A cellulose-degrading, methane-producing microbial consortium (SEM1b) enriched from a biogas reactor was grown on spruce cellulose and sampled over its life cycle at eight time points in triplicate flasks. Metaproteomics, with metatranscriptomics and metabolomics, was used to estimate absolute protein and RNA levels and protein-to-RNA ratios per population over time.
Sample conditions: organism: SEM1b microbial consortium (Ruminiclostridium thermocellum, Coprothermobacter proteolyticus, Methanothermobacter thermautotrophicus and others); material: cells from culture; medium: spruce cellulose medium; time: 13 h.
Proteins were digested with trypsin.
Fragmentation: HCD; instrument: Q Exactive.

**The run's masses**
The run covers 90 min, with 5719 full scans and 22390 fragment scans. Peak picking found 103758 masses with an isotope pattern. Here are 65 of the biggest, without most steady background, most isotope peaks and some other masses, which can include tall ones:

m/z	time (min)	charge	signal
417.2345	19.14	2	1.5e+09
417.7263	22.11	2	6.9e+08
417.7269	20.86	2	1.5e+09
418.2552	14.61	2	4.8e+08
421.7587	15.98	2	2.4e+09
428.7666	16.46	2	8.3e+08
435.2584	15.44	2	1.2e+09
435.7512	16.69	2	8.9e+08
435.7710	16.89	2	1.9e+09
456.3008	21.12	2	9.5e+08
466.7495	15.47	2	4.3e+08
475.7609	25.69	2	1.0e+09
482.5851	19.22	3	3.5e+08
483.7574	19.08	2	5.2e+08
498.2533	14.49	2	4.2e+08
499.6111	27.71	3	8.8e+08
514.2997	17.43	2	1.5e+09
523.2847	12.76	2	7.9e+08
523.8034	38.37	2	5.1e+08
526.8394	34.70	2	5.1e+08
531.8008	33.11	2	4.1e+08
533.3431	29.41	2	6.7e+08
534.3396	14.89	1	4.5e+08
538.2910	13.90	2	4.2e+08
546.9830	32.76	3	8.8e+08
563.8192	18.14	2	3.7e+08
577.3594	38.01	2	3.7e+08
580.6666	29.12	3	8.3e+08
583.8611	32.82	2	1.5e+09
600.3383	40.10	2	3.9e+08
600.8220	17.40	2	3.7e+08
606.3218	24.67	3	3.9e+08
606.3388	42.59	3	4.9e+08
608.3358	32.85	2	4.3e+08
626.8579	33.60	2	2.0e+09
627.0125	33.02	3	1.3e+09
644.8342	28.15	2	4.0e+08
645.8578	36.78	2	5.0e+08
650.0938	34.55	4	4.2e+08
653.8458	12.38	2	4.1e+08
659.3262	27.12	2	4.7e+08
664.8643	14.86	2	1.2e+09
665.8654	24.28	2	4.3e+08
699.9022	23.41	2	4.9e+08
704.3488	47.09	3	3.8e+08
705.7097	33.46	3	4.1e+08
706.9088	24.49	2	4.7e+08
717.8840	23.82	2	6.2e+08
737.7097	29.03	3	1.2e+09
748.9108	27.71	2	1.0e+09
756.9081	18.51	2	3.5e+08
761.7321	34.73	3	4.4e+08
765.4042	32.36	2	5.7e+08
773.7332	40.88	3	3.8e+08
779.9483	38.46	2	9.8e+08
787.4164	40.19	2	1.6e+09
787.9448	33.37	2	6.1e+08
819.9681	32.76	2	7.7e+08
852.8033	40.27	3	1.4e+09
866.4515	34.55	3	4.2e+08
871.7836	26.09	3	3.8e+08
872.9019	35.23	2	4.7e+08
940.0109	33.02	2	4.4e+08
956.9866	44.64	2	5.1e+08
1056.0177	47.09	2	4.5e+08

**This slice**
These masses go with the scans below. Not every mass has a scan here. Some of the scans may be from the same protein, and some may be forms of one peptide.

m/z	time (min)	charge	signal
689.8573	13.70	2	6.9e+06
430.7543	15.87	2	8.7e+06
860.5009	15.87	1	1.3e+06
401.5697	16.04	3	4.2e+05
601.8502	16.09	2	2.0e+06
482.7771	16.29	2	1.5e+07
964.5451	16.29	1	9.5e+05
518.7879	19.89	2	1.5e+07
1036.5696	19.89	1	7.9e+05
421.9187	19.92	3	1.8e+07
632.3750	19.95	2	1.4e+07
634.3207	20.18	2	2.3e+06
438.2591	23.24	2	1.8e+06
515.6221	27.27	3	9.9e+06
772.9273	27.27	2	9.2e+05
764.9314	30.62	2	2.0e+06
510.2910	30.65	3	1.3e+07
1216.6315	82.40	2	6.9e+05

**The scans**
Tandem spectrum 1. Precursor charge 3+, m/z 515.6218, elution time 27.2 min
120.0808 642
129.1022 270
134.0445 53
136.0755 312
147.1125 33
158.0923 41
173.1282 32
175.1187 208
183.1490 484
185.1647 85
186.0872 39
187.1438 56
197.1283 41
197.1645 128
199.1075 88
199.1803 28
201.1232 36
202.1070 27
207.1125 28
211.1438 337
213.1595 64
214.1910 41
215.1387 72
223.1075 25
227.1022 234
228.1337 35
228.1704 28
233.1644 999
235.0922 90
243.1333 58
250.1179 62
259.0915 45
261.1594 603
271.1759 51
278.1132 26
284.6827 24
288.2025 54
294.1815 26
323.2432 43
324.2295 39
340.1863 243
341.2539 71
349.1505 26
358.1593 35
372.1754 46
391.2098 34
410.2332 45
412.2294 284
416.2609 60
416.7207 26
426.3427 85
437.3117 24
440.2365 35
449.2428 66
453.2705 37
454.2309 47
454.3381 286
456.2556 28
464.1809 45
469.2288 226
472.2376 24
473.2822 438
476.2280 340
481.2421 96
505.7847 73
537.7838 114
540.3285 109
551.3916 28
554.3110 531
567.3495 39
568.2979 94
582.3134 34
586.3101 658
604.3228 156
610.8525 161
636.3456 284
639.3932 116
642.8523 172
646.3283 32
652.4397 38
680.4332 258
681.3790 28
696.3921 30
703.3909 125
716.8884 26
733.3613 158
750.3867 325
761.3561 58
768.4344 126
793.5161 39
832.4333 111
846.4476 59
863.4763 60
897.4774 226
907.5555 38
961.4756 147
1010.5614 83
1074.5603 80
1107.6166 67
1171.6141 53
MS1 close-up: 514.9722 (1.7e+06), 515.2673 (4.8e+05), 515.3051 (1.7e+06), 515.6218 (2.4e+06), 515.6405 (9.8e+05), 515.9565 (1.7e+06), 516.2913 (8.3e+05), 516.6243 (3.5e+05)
Leading candidate: IFLPLEEVKPGM(+15.99)R
Posterior probability: 99%
Peaks accounted for: y1 = 175.1187; y4 = 476.2280; y5 = 604.3228; y6 = 703.3909; y7 = 832.4333; y7++ = 416.7207; y8 = 961.4756; y8++ = 481.2421; y9 = 1074.5603; y9++ = 537.7838; y10 = 1171.6141; y10++ = 586.3101; y10+++ = 391.2098; y11++ = 642.8523; b2 = 261.1594; y1-NH3 = 158.0923; y4-CH4SO = 412.2294; y5-CH4SO = 540.3285; y6-CH4SO = 639.3932; y7-CH4SO = 768.4344; y8-CH4SO = 897.4774; y8-CH4SO++ = 449.2428; y8-H2O++ = 472.2376; y9-CH4SO = 1010.5614; y9-CH4SO++ = 505.7847; y10-CH4SO = 1107.6166; y10-CH4SO++ = 554.3110; y11-CH4SO++ = 610.8525; a2 = 233.1644; LPL internal = 324.2295; PLE internal = 340.1863; EEV internal = 358.1593; LEE internal = 372.1754; LPLE internal = 453.2705; PLEE internal = 469.2288; PLEEV internal = 568.2979; PLEEVK internal = 696.3921; imm. F = 120.0808
Probably mixed in: KIVIPEINYGQLR/3 at m/z 514.97, with y2 = 288.2025; b3 = 341.2539; y3 = 416.2609; b4 = 454.3381; y4 = 473.2822; b5 = 551.3916; y5 = 636.3456; b6 = 680.4332; y6 = 750.3867; b7 = 793.5161; y7 = 863.4763; b8 = 907.5555

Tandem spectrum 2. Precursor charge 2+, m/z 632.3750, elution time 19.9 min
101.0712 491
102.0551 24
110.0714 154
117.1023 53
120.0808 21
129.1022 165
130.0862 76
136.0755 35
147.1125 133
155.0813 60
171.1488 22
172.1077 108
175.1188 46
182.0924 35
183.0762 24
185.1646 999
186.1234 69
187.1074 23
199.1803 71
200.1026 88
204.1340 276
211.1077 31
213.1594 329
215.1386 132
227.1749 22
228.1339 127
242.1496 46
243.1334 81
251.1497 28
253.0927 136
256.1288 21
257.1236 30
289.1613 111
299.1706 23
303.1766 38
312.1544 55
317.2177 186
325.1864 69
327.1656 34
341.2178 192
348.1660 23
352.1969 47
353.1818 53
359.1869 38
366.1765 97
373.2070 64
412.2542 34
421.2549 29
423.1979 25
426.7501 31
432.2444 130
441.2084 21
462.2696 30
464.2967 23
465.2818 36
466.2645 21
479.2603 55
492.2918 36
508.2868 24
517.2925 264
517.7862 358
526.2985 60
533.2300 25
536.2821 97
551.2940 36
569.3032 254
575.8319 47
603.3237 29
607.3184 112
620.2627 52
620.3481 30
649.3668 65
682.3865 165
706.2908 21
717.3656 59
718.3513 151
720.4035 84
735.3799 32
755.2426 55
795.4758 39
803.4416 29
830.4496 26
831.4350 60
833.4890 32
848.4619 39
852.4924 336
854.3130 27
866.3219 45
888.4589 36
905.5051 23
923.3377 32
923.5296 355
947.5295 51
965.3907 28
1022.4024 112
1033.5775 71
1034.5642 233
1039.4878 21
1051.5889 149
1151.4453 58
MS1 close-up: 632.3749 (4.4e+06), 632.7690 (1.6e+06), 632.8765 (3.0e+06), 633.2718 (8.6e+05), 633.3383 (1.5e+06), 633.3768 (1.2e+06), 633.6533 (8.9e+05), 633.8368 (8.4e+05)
Leading candidate: LVQAGLLHDIGK
Posterior probability: 99%
Peaks accounted for: y1 = 147.1125; y2 = 204.1340; y3 = 317.2177; y4 = 432.2444; y5 = 569.3032; y6 = 682.3865; y7 = 795.4758; y8 = 852.4924; y8++ = 426.7501; y9 = 923.5296; y9++ = 462.2696; y10 = 1051.5889; y10++ = 526.2985; y11++ = 575.8319; b2 = 213.1594; b3 = 341.2178; b4 = 412.2542; b9 = 947.5295; y1-H2O = 129.1022; y1-NH3 = 130.0862; y2-H2O = 186.1234; y2-NH3 = 187.1074; y5-H2O = 551.2940; y10-H2O = 1033.5775; y10-NH3 = 1034.5642; y10-H2O++ = 517.2925; y10-NH3++ = 517.7862; a2 = 185.1646; QA-CO internal = 172.1077; LL-CO internal = 199.1803; QA internal = 200.1026; LL internal = 227.1749; VQ internal = 228.1339; AGL internal = 242.1496; LH internal = 251.1497; HD internal = 253.0927; QAG internal = 257.1236; VQA internal = 299.1706; LHD internal = 366.1765; GLLH internal = 421.2549; HDIG internal = 423.1979; LLHD internal = 479.2603; imm. Q = 101.0712; imm. H = 110.0714

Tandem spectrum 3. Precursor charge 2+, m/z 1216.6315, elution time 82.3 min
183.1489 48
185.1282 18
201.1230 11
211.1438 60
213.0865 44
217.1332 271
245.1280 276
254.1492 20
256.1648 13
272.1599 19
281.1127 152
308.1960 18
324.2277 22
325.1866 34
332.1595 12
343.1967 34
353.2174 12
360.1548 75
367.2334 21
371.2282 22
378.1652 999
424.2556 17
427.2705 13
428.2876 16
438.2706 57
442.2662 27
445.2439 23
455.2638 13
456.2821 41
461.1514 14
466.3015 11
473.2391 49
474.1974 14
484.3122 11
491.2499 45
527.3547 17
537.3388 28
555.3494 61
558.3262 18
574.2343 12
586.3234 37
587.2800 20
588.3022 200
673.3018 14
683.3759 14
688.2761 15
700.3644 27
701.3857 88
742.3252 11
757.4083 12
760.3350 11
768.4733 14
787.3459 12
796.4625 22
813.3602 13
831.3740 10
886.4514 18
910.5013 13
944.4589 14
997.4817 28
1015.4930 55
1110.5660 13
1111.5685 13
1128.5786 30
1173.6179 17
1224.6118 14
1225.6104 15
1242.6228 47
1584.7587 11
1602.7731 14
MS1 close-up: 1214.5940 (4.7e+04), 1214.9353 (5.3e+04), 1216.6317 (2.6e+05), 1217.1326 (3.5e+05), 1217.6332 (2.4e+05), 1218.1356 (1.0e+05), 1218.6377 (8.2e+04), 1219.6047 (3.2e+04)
Leading candidate: none found

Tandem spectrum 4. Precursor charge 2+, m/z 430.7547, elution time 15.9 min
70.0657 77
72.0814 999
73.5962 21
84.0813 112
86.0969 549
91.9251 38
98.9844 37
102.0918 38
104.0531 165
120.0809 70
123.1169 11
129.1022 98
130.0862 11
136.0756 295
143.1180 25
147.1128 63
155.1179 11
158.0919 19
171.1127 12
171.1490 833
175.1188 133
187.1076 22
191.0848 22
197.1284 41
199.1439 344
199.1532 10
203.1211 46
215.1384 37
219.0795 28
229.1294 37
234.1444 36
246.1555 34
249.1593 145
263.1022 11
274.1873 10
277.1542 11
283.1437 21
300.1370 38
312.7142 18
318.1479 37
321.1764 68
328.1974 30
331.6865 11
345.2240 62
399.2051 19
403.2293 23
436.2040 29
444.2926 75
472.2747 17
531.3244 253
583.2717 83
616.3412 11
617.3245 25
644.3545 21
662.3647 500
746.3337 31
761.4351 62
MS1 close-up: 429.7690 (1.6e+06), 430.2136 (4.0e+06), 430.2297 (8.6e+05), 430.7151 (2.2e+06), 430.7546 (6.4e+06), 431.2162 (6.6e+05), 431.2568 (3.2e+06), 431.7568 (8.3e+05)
Leading candidate: VVMSVVAR
Posterior probability: 99%
Peaks accounted for: y1 = 175.1188; y2 = 246.1555; y3 = 345.2240; y4 = 444.2926; y5 = 531.3244; y6 = 662.3647; y6++ = 331.6865; y7 = 761.4351; b2 = 199.1439; y1-NH3 = 158.0919; y2-NH3 = 229.1294; y3-NH3 = 328.1974; y6-H2O = 644.3545; b4-H2O = 399.2051; a2 = 171.1490; VA-CO internal = 143.1180; VA internal = 171.1127; SV internal = 187.1076; MS-CO internal = 191.0848; MS internal = 219.0795; VMS-H2O internal = 300.1370; VMS internal = 318.1479; imm. V = 72.0814; imm. M = 104.0531

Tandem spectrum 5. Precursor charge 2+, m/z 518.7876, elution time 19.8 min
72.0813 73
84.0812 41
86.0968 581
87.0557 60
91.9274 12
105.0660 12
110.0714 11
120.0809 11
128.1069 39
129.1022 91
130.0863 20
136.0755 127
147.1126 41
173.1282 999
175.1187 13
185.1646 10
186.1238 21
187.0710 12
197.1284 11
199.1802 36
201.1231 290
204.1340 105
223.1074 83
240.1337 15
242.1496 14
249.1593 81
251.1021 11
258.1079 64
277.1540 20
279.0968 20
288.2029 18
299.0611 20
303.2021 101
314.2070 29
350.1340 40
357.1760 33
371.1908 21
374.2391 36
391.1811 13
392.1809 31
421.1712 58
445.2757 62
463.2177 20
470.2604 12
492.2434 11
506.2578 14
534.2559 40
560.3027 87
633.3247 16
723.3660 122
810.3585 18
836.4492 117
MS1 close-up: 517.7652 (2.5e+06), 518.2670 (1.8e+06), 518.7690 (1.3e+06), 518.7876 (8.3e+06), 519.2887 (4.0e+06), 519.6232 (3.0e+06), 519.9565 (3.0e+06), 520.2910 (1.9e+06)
Leading candidate: SILYDAAVGK
Posterior probability: 99%
Peaks accounted for: y1 = 147.1126; y2 = 204.1340; y3 = 303.2021; y4 = 374.2391; y5 = 445.2757; y6 = 560.3027; y7 = 723.3660; y8 = 836.4492; b2 = 201.1231; b3 = 314.2070; y1-H2O = 129.1022; y1-NH3 = 130.0863; y2-H2O = 186.1238; a2 = 173.1282; DA internal = 187.0710; AAV internal = 242.1496; LY-CO internal = 249.1593; YD-CO internal = 251.1021; DAA internal = 258.1079; LY internal = 277.1540; YD internal = 279.0968; YDA internal = 350.1340; DAAV internal = 357.1760; LYD internal = 392.1809; YDAA internal = 421.1712; LYDA internal = 463.2177; imm. V = 72.0813; imm. K-NH3 = 84.0812; imm. L/I = 86.0968; imm. Y = 136.0755

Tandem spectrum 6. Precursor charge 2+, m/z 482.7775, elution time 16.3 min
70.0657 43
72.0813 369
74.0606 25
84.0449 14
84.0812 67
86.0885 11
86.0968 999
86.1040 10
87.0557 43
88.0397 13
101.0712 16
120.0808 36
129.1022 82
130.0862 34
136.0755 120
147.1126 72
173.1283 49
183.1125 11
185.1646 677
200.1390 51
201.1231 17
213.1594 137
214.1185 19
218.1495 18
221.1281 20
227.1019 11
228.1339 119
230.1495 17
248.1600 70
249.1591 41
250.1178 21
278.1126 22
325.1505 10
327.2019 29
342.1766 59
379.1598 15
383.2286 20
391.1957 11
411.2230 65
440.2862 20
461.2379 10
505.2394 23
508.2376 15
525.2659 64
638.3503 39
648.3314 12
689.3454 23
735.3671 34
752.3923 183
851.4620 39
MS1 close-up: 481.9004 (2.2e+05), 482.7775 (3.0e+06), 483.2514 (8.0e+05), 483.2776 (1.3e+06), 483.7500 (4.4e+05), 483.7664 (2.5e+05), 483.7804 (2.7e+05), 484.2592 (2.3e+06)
Leading candidate: LVNLNYTK
Posterior probability: 99%
Peaks accounted for: y1 = 147.1126; y2 = 248.1600; y3 = 411.2230; y4 = 525.2659; y5 = 638.3503; y6 = 752.3923; y7 = 851.4620; b2 = 213.1594; b3 = 327.2019; b4 = 440.2862; y1-H2O = 129.1022; y1-NH3 = 130.0862; y2-H2O = 230.1495; y4-NH3 = 508.2376; y6-NH3 = 735.3671; a2 = 185.1646; NL-CO internal = 200.1390; VN internal = 214.1185; NL internal = 228.1339; NY-CO internal = 250.1178; NY internal = 278.1126; NLN internal = 342.1766; NYT internal = 379.1598; LNY internal = 391.1957; NLNY internal = 505.2394; imm. V = 72.0813; imm. T = 74.0606; imm. K-NH3 = 84.0812; imm. L/I = 86.0968; imm. N = 87.0557; imm. Y = 136.0755

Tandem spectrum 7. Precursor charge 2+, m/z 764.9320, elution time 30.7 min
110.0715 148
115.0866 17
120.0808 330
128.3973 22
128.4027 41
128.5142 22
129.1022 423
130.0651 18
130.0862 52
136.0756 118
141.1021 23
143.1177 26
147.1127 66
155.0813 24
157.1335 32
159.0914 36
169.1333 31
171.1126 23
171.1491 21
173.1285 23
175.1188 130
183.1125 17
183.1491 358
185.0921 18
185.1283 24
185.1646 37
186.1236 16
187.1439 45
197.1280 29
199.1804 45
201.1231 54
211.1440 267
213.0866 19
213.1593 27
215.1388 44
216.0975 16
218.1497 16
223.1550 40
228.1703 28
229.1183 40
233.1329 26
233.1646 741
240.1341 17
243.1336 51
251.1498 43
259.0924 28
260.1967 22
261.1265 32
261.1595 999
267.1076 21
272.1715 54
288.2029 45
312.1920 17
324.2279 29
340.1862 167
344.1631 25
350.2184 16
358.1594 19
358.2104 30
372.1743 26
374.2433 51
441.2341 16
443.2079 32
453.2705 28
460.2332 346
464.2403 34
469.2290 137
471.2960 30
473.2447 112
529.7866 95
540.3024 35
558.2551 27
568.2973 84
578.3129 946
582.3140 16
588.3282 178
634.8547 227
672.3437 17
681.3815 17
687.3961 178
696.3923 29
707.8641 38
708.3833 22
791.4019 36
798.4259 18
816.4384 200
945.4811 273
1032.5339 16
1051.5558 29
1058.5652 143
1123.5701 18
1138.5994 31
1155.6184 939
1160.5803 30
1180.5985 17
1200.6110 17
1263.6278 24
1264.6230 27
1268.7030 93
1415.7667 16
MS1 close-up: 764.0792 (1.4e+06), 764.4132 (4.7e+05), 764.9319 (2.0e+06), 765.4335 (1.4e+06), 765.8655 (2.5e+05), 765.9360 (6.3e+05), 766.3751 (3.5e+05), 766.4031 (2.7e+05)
Against scan 1, the neutral mass is about 15.99 Da lighter. Recurring here: scan 1's b2 and y1. Shifted by that mass: that scan's y4 to 460.2332, y5 to 588.3282, y6 to 687.3961, y7 to 816.4384, y8 to 945.4811.
Leading candidate: IFLPLEEVKPGMR
Posterior probability: 99%
Peaks accounted for: y1 = 175.1188; y4 = 460.2332; y5 = 588.3282; y6 = 687.3961; y7 = 816.4384; y8 = 945.4811; y8++ = 473.2447; y9 = 1058.5652; y9++ = 529.7866; y10 = 1155.6184; y10++ = 578.3129; y11 = 1268.7030; y11++ = 634.8547; y12 = 1415.7667; y12++ = 708.3833; b2 = 261.1595; b3 = 374.2433; b4 = 471.2960; y4-NH3 = 443.2079; y7-H2O = 798.4259; y8-H2O++ = 464.2403; y10-NH3 = 1138.5994; a2 = 233.1646; PG internal = 155.0813; LP-CO internal = 183.1491; EV-CO internal = 201.1231; LP internal = 211.1440; LE-CO internal = 215.1388; VK internal = 228.1703; EV internal = 229.1183; LE internal = 243.1336; EE internal = 259.0924; LPL internal = 324.2279; PLE internal = 340.1862; EEV internal = 358.1594; FLP internal = 358.2104; LEE internal = 372.1743; LPLE internal = 453.2705; PLEE internal = 469.2290; PLEEV internal = 568.2973; PLEEVK internal = 696.3923; imm. F = 120.0808

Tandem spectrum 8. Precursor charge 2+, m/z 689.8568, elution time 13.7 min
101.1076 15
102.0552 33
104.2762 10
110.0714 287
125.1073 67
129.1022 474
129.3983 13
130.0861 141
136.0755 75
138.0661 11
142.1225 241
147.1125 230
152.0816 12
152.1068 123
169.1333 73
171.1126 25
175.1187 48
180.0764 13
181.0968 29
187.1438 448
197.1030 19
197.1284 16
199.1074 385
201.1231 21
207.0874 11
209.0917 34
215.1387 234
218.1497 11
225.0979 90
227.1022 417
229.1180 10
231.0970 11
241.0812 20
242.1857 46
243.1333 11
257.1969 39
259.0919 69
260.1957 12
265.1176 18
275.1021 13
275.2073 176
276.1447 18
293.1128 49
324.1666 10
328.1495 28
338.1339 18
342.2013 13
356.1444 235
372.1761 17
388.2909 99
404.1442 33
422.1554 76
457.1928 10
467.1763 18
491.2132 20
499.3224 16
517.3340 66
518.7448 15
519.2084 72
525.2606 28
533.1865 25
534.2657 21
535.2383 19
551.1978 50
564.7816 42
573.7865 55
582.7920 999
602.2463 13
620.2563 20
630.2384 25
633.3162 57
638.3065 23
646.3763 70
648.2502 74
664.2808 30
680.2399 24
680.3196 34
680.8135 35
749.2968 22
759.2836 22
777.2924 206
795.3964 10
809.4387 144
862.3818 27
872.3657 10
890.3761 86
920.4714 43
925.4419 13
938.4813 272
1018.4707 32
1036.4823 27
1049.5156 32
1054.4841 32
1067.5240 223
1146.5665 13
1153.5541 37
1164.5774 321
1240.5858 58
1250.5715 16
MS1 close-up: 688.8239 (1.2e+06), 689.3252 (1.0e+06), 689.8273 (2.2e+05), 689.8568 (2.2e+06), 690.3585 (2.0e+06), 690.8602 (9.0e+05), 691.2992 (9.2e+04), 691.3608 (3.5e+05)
Leading candidate: LTPEEYEEIKK
Posterior probability: 99%
Peaks accounted for: y1 = 147.1125; y2 = 275.2073; y3 = 388.2909; y4 = 517.3340; y5 = 646.3763; y6 = 809.4387; y7 = 938.4813; y8 = 1067.5240; y8++ = 534.2657; y9 = 1164.5774; y9++ = 582.7920; y10++ = 633.3162; b2 = 215.1387; b7 = 862.3818; y1-H2O = 129.1022; y1-NH3 = 130.0861; y2-H2O = 257.1969; y4-H2O = 499.3224; y7-H2O = 920.4714; y8-H2O = 1049.5156; y8-H2O++ = 525.2606; y9-H2O = 1146.5665; y9-H2O++ = 573.7865; b2-H2O = 197.1284; a2 = 187.1438; TP-CO internal = 171.1126; TP-H2O internal = 181.0968; TP internal = 199.1074; PE-H2O internal = 209.0917; PE internal = 227.1022; EE-CO internal = 231.0970; EE-H2O internal = 241.0812; IK internal = 242.1857; EI internal = 243.1333; EE internal = 259.0919; EY-CO internal = 265.1176; EY-H2O internal = 275.1021; EY internal = 293.1128; TPE internal = 328.1495; PEE-H2O internal = 338.1339; PEE internal = 356.1444; EEI internal = 372.1761; EEY-H2O internal = 404.1442; EEY internal = 422.1554; TPEE internal = 457.1928; PEEY internal = 519.2084; YEEI internal = 535.2383; EEYE internal = 551.1978; PEEYE internal = 648.2502; PEEYEE internal = 777.2924; imm. K = 101.1076; imm. E = 102.0552; imm. Y = 136.0755

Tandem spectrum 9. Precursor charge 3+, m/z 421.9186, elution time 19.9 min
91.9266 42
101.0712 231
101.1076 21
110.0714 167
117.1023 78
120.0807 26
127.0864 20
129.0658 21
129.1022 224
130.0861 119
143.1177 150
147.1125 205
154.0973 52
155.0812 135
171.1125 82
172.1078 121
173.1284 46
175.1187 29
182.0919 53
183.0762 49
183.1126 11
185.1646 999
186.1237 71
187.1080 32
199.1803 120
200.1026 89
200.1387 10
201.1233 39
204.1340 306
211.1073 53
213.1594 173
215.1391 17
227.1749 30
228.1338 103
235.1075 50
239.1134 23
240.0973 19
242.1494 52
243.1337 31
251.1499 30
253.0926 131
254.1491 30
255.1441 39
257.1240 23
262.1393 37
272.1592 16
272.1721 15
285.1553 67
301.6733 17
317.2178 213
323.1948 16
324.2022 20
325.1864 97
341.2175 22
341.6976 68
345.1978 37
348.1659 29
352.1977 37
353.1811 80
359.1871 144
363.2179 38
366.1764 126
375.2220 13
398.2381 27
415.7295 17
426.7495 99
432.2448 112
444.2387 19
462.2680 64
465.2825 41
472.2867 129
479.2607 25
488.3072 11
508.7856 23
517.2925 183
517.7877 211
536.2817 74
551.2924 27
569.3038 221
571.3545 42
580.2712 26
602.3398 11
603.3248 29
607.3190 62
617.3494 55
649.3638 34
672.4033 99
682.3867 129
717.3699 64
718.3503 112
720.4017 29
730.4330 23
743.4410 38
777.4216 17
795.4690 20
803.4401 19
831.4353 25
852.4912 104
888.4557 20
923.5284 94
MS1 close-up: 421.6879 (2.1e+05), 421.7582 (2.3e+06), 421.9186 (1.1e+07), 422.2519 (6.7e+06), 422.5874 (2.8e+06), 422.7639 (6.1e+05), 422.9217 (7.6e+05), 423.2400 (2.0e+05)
The same neutral mass as scan 2, in a different charge state and at about the same time. The peaks in common include scan 2's y4, y5, y6, y7, y8, y8++, y9 and y9++.
Leading candidate: LVQAGLLHDIGK
Posterior probability: 99%
Peaks accounted for: y1 = 147.1125; y2 = 204.1340; y3 = 317.2178; y4 = 432.2448; y5 = 569.3038; y5++ = 285.1553; y6 = 682.3867; y6++ = 341.6976; y7 = 795.4690; y7++ = 398.2381; y8 = 852.4912; y8++ = 426.7495; y9 = 923.5284; y9++ = 462.2680; b2 = 213.1594; b3 = 341.2175; y1-H2O = 129.1022; y1-NH3 = 130.0861; y2-H2O = 186.1237; y2-NH3 = 187.1080; y5-H2O = 551.2924; y10-H2O++ = 517.2925; y10-NH3++ = 517.7877; a2 = 185.1646; AG internal = 129.0658; QA-CO internal = 172.1078; LL-CO internal = 199.1803; QA internal = 200.1026; VQ-CO internal = 200.1387; LL internal = 227.1749; VQ internal = 228.1338; AGL internal = 242.1494; LH internal = 251.1499; HD internal = 253.0926; QAG internal = 257.1240; LHD internal = 366.1764; LLHD internal = 479.2607; imm. Q = 101.0712; imm. K = 101.1076; imm. H = 110.0714
Probably mixed in: VATVSLPR/2 at m/z 421.76, with b2 = 171.1125; y1 = 175.1187; b3 = 272.1592; y2 = 272.1721; y4 = 472.2867; y5 = 571.3545; y6 = 672.4033; y7 = 743.4410

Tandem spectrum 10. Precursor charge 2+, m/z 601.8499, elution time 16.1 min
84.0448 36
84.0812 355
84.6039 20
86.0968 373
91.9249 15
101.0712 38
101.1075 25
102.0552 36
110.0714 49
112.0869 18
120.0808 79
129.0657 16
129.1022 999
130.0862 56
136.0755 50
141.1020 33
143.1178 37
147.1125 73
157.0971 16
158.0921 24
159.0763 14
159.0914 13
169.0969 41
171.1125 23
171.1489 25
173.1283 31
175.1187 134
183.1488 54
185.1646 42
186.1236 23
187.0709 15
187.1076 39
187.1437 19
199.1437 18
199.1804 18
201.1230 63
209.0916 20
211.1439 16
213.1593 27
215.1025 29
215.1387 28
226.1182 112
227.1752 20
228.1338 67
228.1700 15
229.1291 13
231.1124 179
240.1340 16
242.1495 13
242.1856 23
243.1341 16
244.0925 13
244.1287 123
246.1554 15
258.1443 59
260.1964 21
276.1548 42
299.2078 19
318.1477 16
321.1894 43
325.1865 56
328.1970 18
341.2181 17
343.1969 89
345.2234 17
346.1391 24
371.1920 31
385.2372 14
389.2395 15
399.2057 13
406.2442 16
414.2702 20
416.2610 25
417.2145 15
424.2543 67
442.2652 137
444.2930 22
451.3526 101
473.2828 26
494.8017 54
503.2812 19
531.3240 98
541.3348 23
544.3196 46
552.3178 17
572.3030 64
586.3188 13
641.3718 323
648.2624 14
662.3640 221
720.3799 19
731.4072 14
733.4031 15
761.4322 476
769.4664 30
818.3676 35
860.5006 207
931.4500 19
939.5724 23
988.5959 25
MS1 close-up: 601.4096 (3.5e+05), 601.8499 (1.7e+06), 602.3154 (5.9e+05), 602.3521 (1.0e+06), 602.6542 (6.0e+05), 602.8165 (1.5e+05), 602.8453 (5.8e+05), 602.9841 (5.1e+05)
Against scan 4, the neutral mass is about 342.19 Da heavier. The peaks in common include that scan's y1, y2, y3, y4, y5, y6 and y7. Shifted by that mass: that scan's b2 to 541.3348 (b5 here).
Leading candidate: VDKVVMSVVAR
Posterior probability: 99%
Peaks accounted for: y1 = 175.1187; y2 = 246.1554; y3 = 345.2234; y4 = 444.2930; y5 = 531.3240; y6 = 662.3640; y7 = 761.4322; y8 = 860.5006; y9 = 988.5959; y9++ = 494.8017; y10++ = 552.3178; b2 = 215.1025; b3 = 343.1969; b4 = 442.2652; b5 = 541.3348; y1-NH3 = 158.0921; y2-NH3 = 229.1291; y3-NH3 = 328.1970; b3-H2O = 325.1865; b4-H2O = 424.2543; a2 = 187.1076; a4 = 414.2702; VMS internal = 318.1477; VVMS internal = 417.2145; imm. K-NH3 = 84.0812; imm. K = 101.1075; imm. R-NH3 = 112.0869

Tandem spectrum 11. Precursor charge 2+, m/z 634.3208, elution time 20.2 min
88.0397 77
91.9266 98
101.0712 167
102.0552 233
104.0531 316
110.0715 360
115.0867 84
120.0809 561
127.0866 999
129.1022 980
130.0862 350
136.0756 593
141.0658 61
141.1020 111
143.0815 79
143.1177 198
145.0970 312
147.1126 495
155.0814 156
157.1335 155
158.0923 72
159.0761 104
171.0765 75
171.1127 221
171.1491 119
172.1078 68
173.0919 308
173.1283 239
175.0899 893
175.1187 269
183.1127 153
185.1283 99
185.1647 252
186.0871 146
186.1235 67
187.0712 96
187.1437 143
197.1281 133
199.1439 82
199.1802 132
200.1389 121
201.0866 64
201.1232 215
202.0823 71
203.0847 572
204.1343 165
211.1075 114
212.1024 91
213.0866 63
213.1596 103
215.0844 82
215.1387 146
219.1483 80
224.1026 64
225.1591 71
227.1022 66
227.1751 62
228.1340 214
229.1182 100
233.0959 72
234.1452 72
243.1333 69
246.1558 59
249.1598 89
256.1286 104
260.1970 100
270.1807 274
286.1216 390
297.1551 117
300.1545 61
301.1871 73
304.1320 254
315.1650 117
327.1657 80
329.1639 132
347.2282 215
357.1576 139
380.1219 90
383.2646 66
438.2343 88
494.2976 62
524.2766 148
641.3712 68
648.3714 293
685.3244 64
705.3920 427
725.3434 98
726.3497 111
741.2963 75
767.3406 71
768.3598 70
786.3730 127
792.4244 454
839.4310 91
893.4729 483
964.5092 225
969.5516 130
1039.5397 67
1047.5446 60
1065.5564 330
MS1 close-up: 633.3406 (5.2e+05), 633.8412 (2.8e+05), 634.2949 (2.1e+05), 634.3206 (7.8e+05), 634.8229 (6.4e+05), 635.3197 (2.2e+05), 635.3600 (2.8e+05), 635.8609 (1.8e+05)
Leading candidate: AMTATSGPGFSLK
Posterior probability: 99%
Peaks accounted for: y1 = 147.1126; y2 = 260.1970; y3 = 347.2282; y4 = 494.2976; y6 = 648.3714; y7 = 705.3920; y8 = 792.4244; y9 = 893.4729; y10 = 964.5092; y11 = 1065.5564; b2 = 203.0847; b3 = 304.1320; y1-H2O = 129.1022; y1-NH3 = 130.0862; y9-H2O++ = 438.2343; y11-H2O = 1047.5446; y11-H2O++ = 524.2766; b3-H2O = 286.1216; b4-H2O = 357.1576; a2 = 175.0899; GPG internal = 212.1024; imm. M = 104.0531; imm. F = 120.0809

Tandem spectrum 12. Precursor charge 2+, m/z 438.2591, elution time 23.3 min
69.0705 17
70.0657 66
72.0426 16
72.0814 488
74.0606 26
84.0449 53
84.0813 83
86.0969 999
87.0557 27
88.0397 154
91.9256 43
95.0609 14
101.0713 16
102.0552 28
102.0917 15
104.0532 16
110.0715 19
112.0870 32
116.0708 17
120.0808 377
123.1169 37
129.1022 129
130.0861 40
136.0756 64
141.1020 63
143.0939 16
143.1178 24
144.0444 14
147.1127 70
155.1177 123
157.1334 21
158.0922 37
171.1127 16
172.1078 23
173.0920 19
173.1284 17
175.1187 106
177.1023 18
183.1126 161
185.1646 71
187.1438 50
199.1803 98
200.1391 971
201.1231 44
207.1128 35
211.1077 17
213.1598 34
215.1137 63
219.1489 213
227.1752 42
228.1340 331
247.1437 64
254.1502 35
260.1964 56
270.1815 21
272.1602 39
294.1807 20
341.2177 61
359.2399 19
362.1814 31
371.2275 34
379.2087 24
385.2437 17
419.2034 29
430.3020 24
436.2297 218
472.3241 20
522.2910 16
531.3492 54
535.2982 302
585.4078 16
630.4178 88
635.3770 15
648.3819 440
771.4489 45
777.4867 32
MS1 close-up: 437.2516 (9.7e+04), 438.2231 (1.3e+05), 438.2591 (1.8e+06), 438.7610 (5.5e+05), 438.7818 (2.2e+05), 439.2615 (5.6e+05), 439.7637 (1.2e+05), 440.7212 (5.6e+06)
Leading candidate: NIIVGFGR
Posterior probability: 98%
Peaks accounted for: y1 = 175.1187; y3 = 379.2087; y4 = 436.2297; y5 = 535.2982; y6 = 648.3819; b2 = 228.1340; b3 = 341.2177; y1-NH3 = 158.0922; y2-NH3 = 215.1137; y3-NH3 = 362.1814; y4-NH3 = 419.2034; b2-NH3 = 211.1077; a1 = 87.0557; a2 = 200.1391; IV-CO internal = 185.1646; II-CO internal = 199.1803; IV internal = 213.1598; II internal = 227.1752; IVG internal = 270.1815; imm. V = 72.0814; imm. L/I = 86.0969; imm. R-NH3 = 112.0870; imm. F = 120.0808
Probably mixed in: VFVTAVLK/2 at m/z 438.78, with y1 = 147.1127; b2 = 247.1437; y2 = 260.1964; y4 = 430.3020; y5 = 531.3492; y6 = 630.4178; y7 = 777.4867

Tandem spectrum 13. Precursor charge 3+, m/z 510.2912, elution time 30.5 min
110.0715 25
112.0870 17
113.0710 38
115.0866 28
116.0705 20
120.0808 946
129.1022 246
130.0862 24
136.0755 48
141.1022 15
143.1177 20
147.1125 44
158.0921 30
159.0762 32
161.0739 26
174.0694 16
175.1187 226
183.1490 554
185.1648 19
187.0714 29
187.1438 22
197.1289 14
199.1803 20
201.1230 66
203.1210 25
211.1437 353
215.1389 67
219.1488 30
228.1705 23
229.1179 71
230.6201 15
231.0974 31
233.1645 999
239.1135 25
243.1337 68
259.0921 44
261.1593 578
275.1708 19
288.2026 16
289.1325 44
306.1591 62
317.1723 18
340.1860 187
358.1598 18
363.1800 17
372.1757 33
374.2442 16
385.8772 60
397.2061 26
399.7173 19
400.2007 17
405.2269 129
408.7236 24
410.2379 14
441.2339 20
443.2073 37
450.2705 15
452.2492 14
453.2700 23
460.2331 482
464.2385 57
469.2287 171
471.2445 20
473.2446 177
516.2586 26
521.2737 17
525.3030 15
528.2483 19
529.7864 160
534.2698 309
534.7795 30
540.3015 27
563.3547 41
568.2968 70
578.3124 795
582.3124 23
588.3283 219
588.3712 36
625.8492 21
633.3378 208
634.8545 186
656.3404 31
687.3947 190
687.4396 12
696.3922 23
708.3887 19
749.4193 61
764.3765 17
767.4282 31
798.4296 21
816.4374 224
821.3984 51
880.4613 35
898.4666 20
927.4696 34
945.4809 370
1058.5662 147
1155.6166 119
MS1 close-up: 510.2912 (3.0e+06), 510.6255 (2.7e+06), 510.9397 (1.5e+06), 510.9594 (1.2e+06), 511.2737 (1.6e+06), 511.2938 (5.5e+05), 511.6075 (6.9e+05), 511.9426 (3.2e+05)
Same neutral mass as scan 7, in a different charge state and at about the same time. Shared peaks include scan 7's y8, y8++, y9, y9++, y10, y10++, y11++ and y12++.
Leading candidate: IFLPLEEVKPGMR
Posterior probability: 99%
Peaks accounted for: y1 = 175.1187; y2 = 306.1591; y3 = 363.1800; y4 = 460.2331; y4++ = 230.6201; y5 = 588.3283; y6 = 687.3947; y7 = 816.4374; y7++ = 408.7236; y8 = 945.4809; y8++ = 473.2446; y9 = 1058.5662; y9++ = 529.7864; y10 = 1155.6166; y10++ = 578.3124; y10+++ = 385.8772; y11++ = 634.8545; y12++ = 708.3887; b2 = 261.1593; b3 = 374.2442; y1-NH3 = 158.0921; y2-NH3 = 289.1325; y4-NH3 = 443.2073; y7-H2O = 798.4296; y7-H2O++ = 399.7173; y8-H2O = 927.4696; y8-H2O++ = 464.2385; y9-NH3++ = 521.2737; y11-H2O++ = 625.8492; a2 = 233.1645; LP-CO internal = 183.1490; EV-CO internal = 201.1230; LP internal = 211.1437; VK internal = 228.1705; EV internal = 229.1179; EE-CO internal = 231.0974; EE internal = 259.0921; PLE internal = 340.1860; EEV internal = 358.1598; LEE internal = 372.1757; LPLE internal = 453.2700; PLEE internal = 469.2287; LEEV internal = 471.2445; PLEEV internal = 568.2968; PLEEVK internal = 696.3922; imm. R-NH3 = 112.0870; imm. F = 120.0808
Probably mixed in: ELKPLEGMVEVMR/3 at m/z 510.94, with b2 = 243.1337; y3 = 405.2269; y4 = 534.2698; y5 = 633.3378; y6 = 764.3765; b7 = 767.4282; y7 = 821.3984; b8 = 898.4666

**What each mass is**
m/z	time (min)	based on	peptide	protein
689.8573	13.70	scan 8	LTPEEYEEIKK	Metal dependent phosphohydrolase (A3DDV3)
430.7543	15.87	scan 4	VVMSVVAR	Metal dependent phosphohydrolase (A3DDV3)
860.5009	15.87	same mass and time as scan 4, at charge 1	VVMSVVAR	Metal dependent phosphohydrolase (A3DDV3)
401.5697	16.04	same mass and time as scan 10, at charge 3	VDKVVMSVVAR	Metal dependent phosphohydrolase (A3DDV3)
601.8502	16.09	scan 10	VDKVVMSVVAR	Metal dependent phosphohydrolase (A3DDV3)
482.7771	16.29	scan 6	LVNLNYTK	Metal dependent phosphohydrolase (A3DDV3)
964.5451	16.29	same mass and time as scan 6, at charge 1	LVNLNYTK	Metal dependent phosphohydrolase (A3DDV3)
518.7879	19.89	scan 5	SILYDAAVGK	Metal dependent phosphohydrolase (A3DDV3)
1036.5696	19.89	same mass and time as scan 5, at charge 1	SILYDAAVGK	Metal dependent phosphohydrolase (A3DDV3)
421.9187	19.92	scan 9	LVQAGLLHDIGK	Metal dependent phosphohydrolase (A3DDV3)
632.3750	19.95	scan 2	LVQAGLLHDIGK	Metal dependent phosphohydrolase (A3DDV3)
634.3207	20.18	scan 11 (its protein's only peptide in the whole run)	AMTATSGPGFSLK	2-oxoacid:ferredoxin oxidoreductase, alpha subunit (I4BVR1) (rests on one peptide)
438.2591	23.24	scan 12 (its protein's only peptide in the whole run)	NIIVGFGR	pccB (rests on one peptide)
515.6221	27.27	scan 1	IFLPLEEVKPGM(+15.99)R	Metal dependent phosphohydrolase (A3DDV3)
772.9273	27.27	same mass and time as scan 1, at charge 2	IFLPLEEVKPGM(+15.99)R	Metal dependent phosphohydrolase (A3DDV3)
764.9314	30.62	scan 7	IFLPLEEVKPGMR	Metal dependent phosphohydrolase (A3DDV3)
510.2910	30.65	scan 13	IFLPLEEVKPGMR	Metal dependent phosphohydrolase (A3DDV3)
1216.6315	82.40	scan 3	unassigned	-

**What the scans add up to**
- Scans 1, 2, 4, 5, 6, 7, 8, 9, 10 and 13: 7 peptides of Metal dependent phosphohydrolase (Cthe_0898, A3DDV3, Acetivibrio thermocellus). These scans cover residues 4-16, 44-51, 83-92, 99-109, 158-169 and 183-193 of its 345 residues.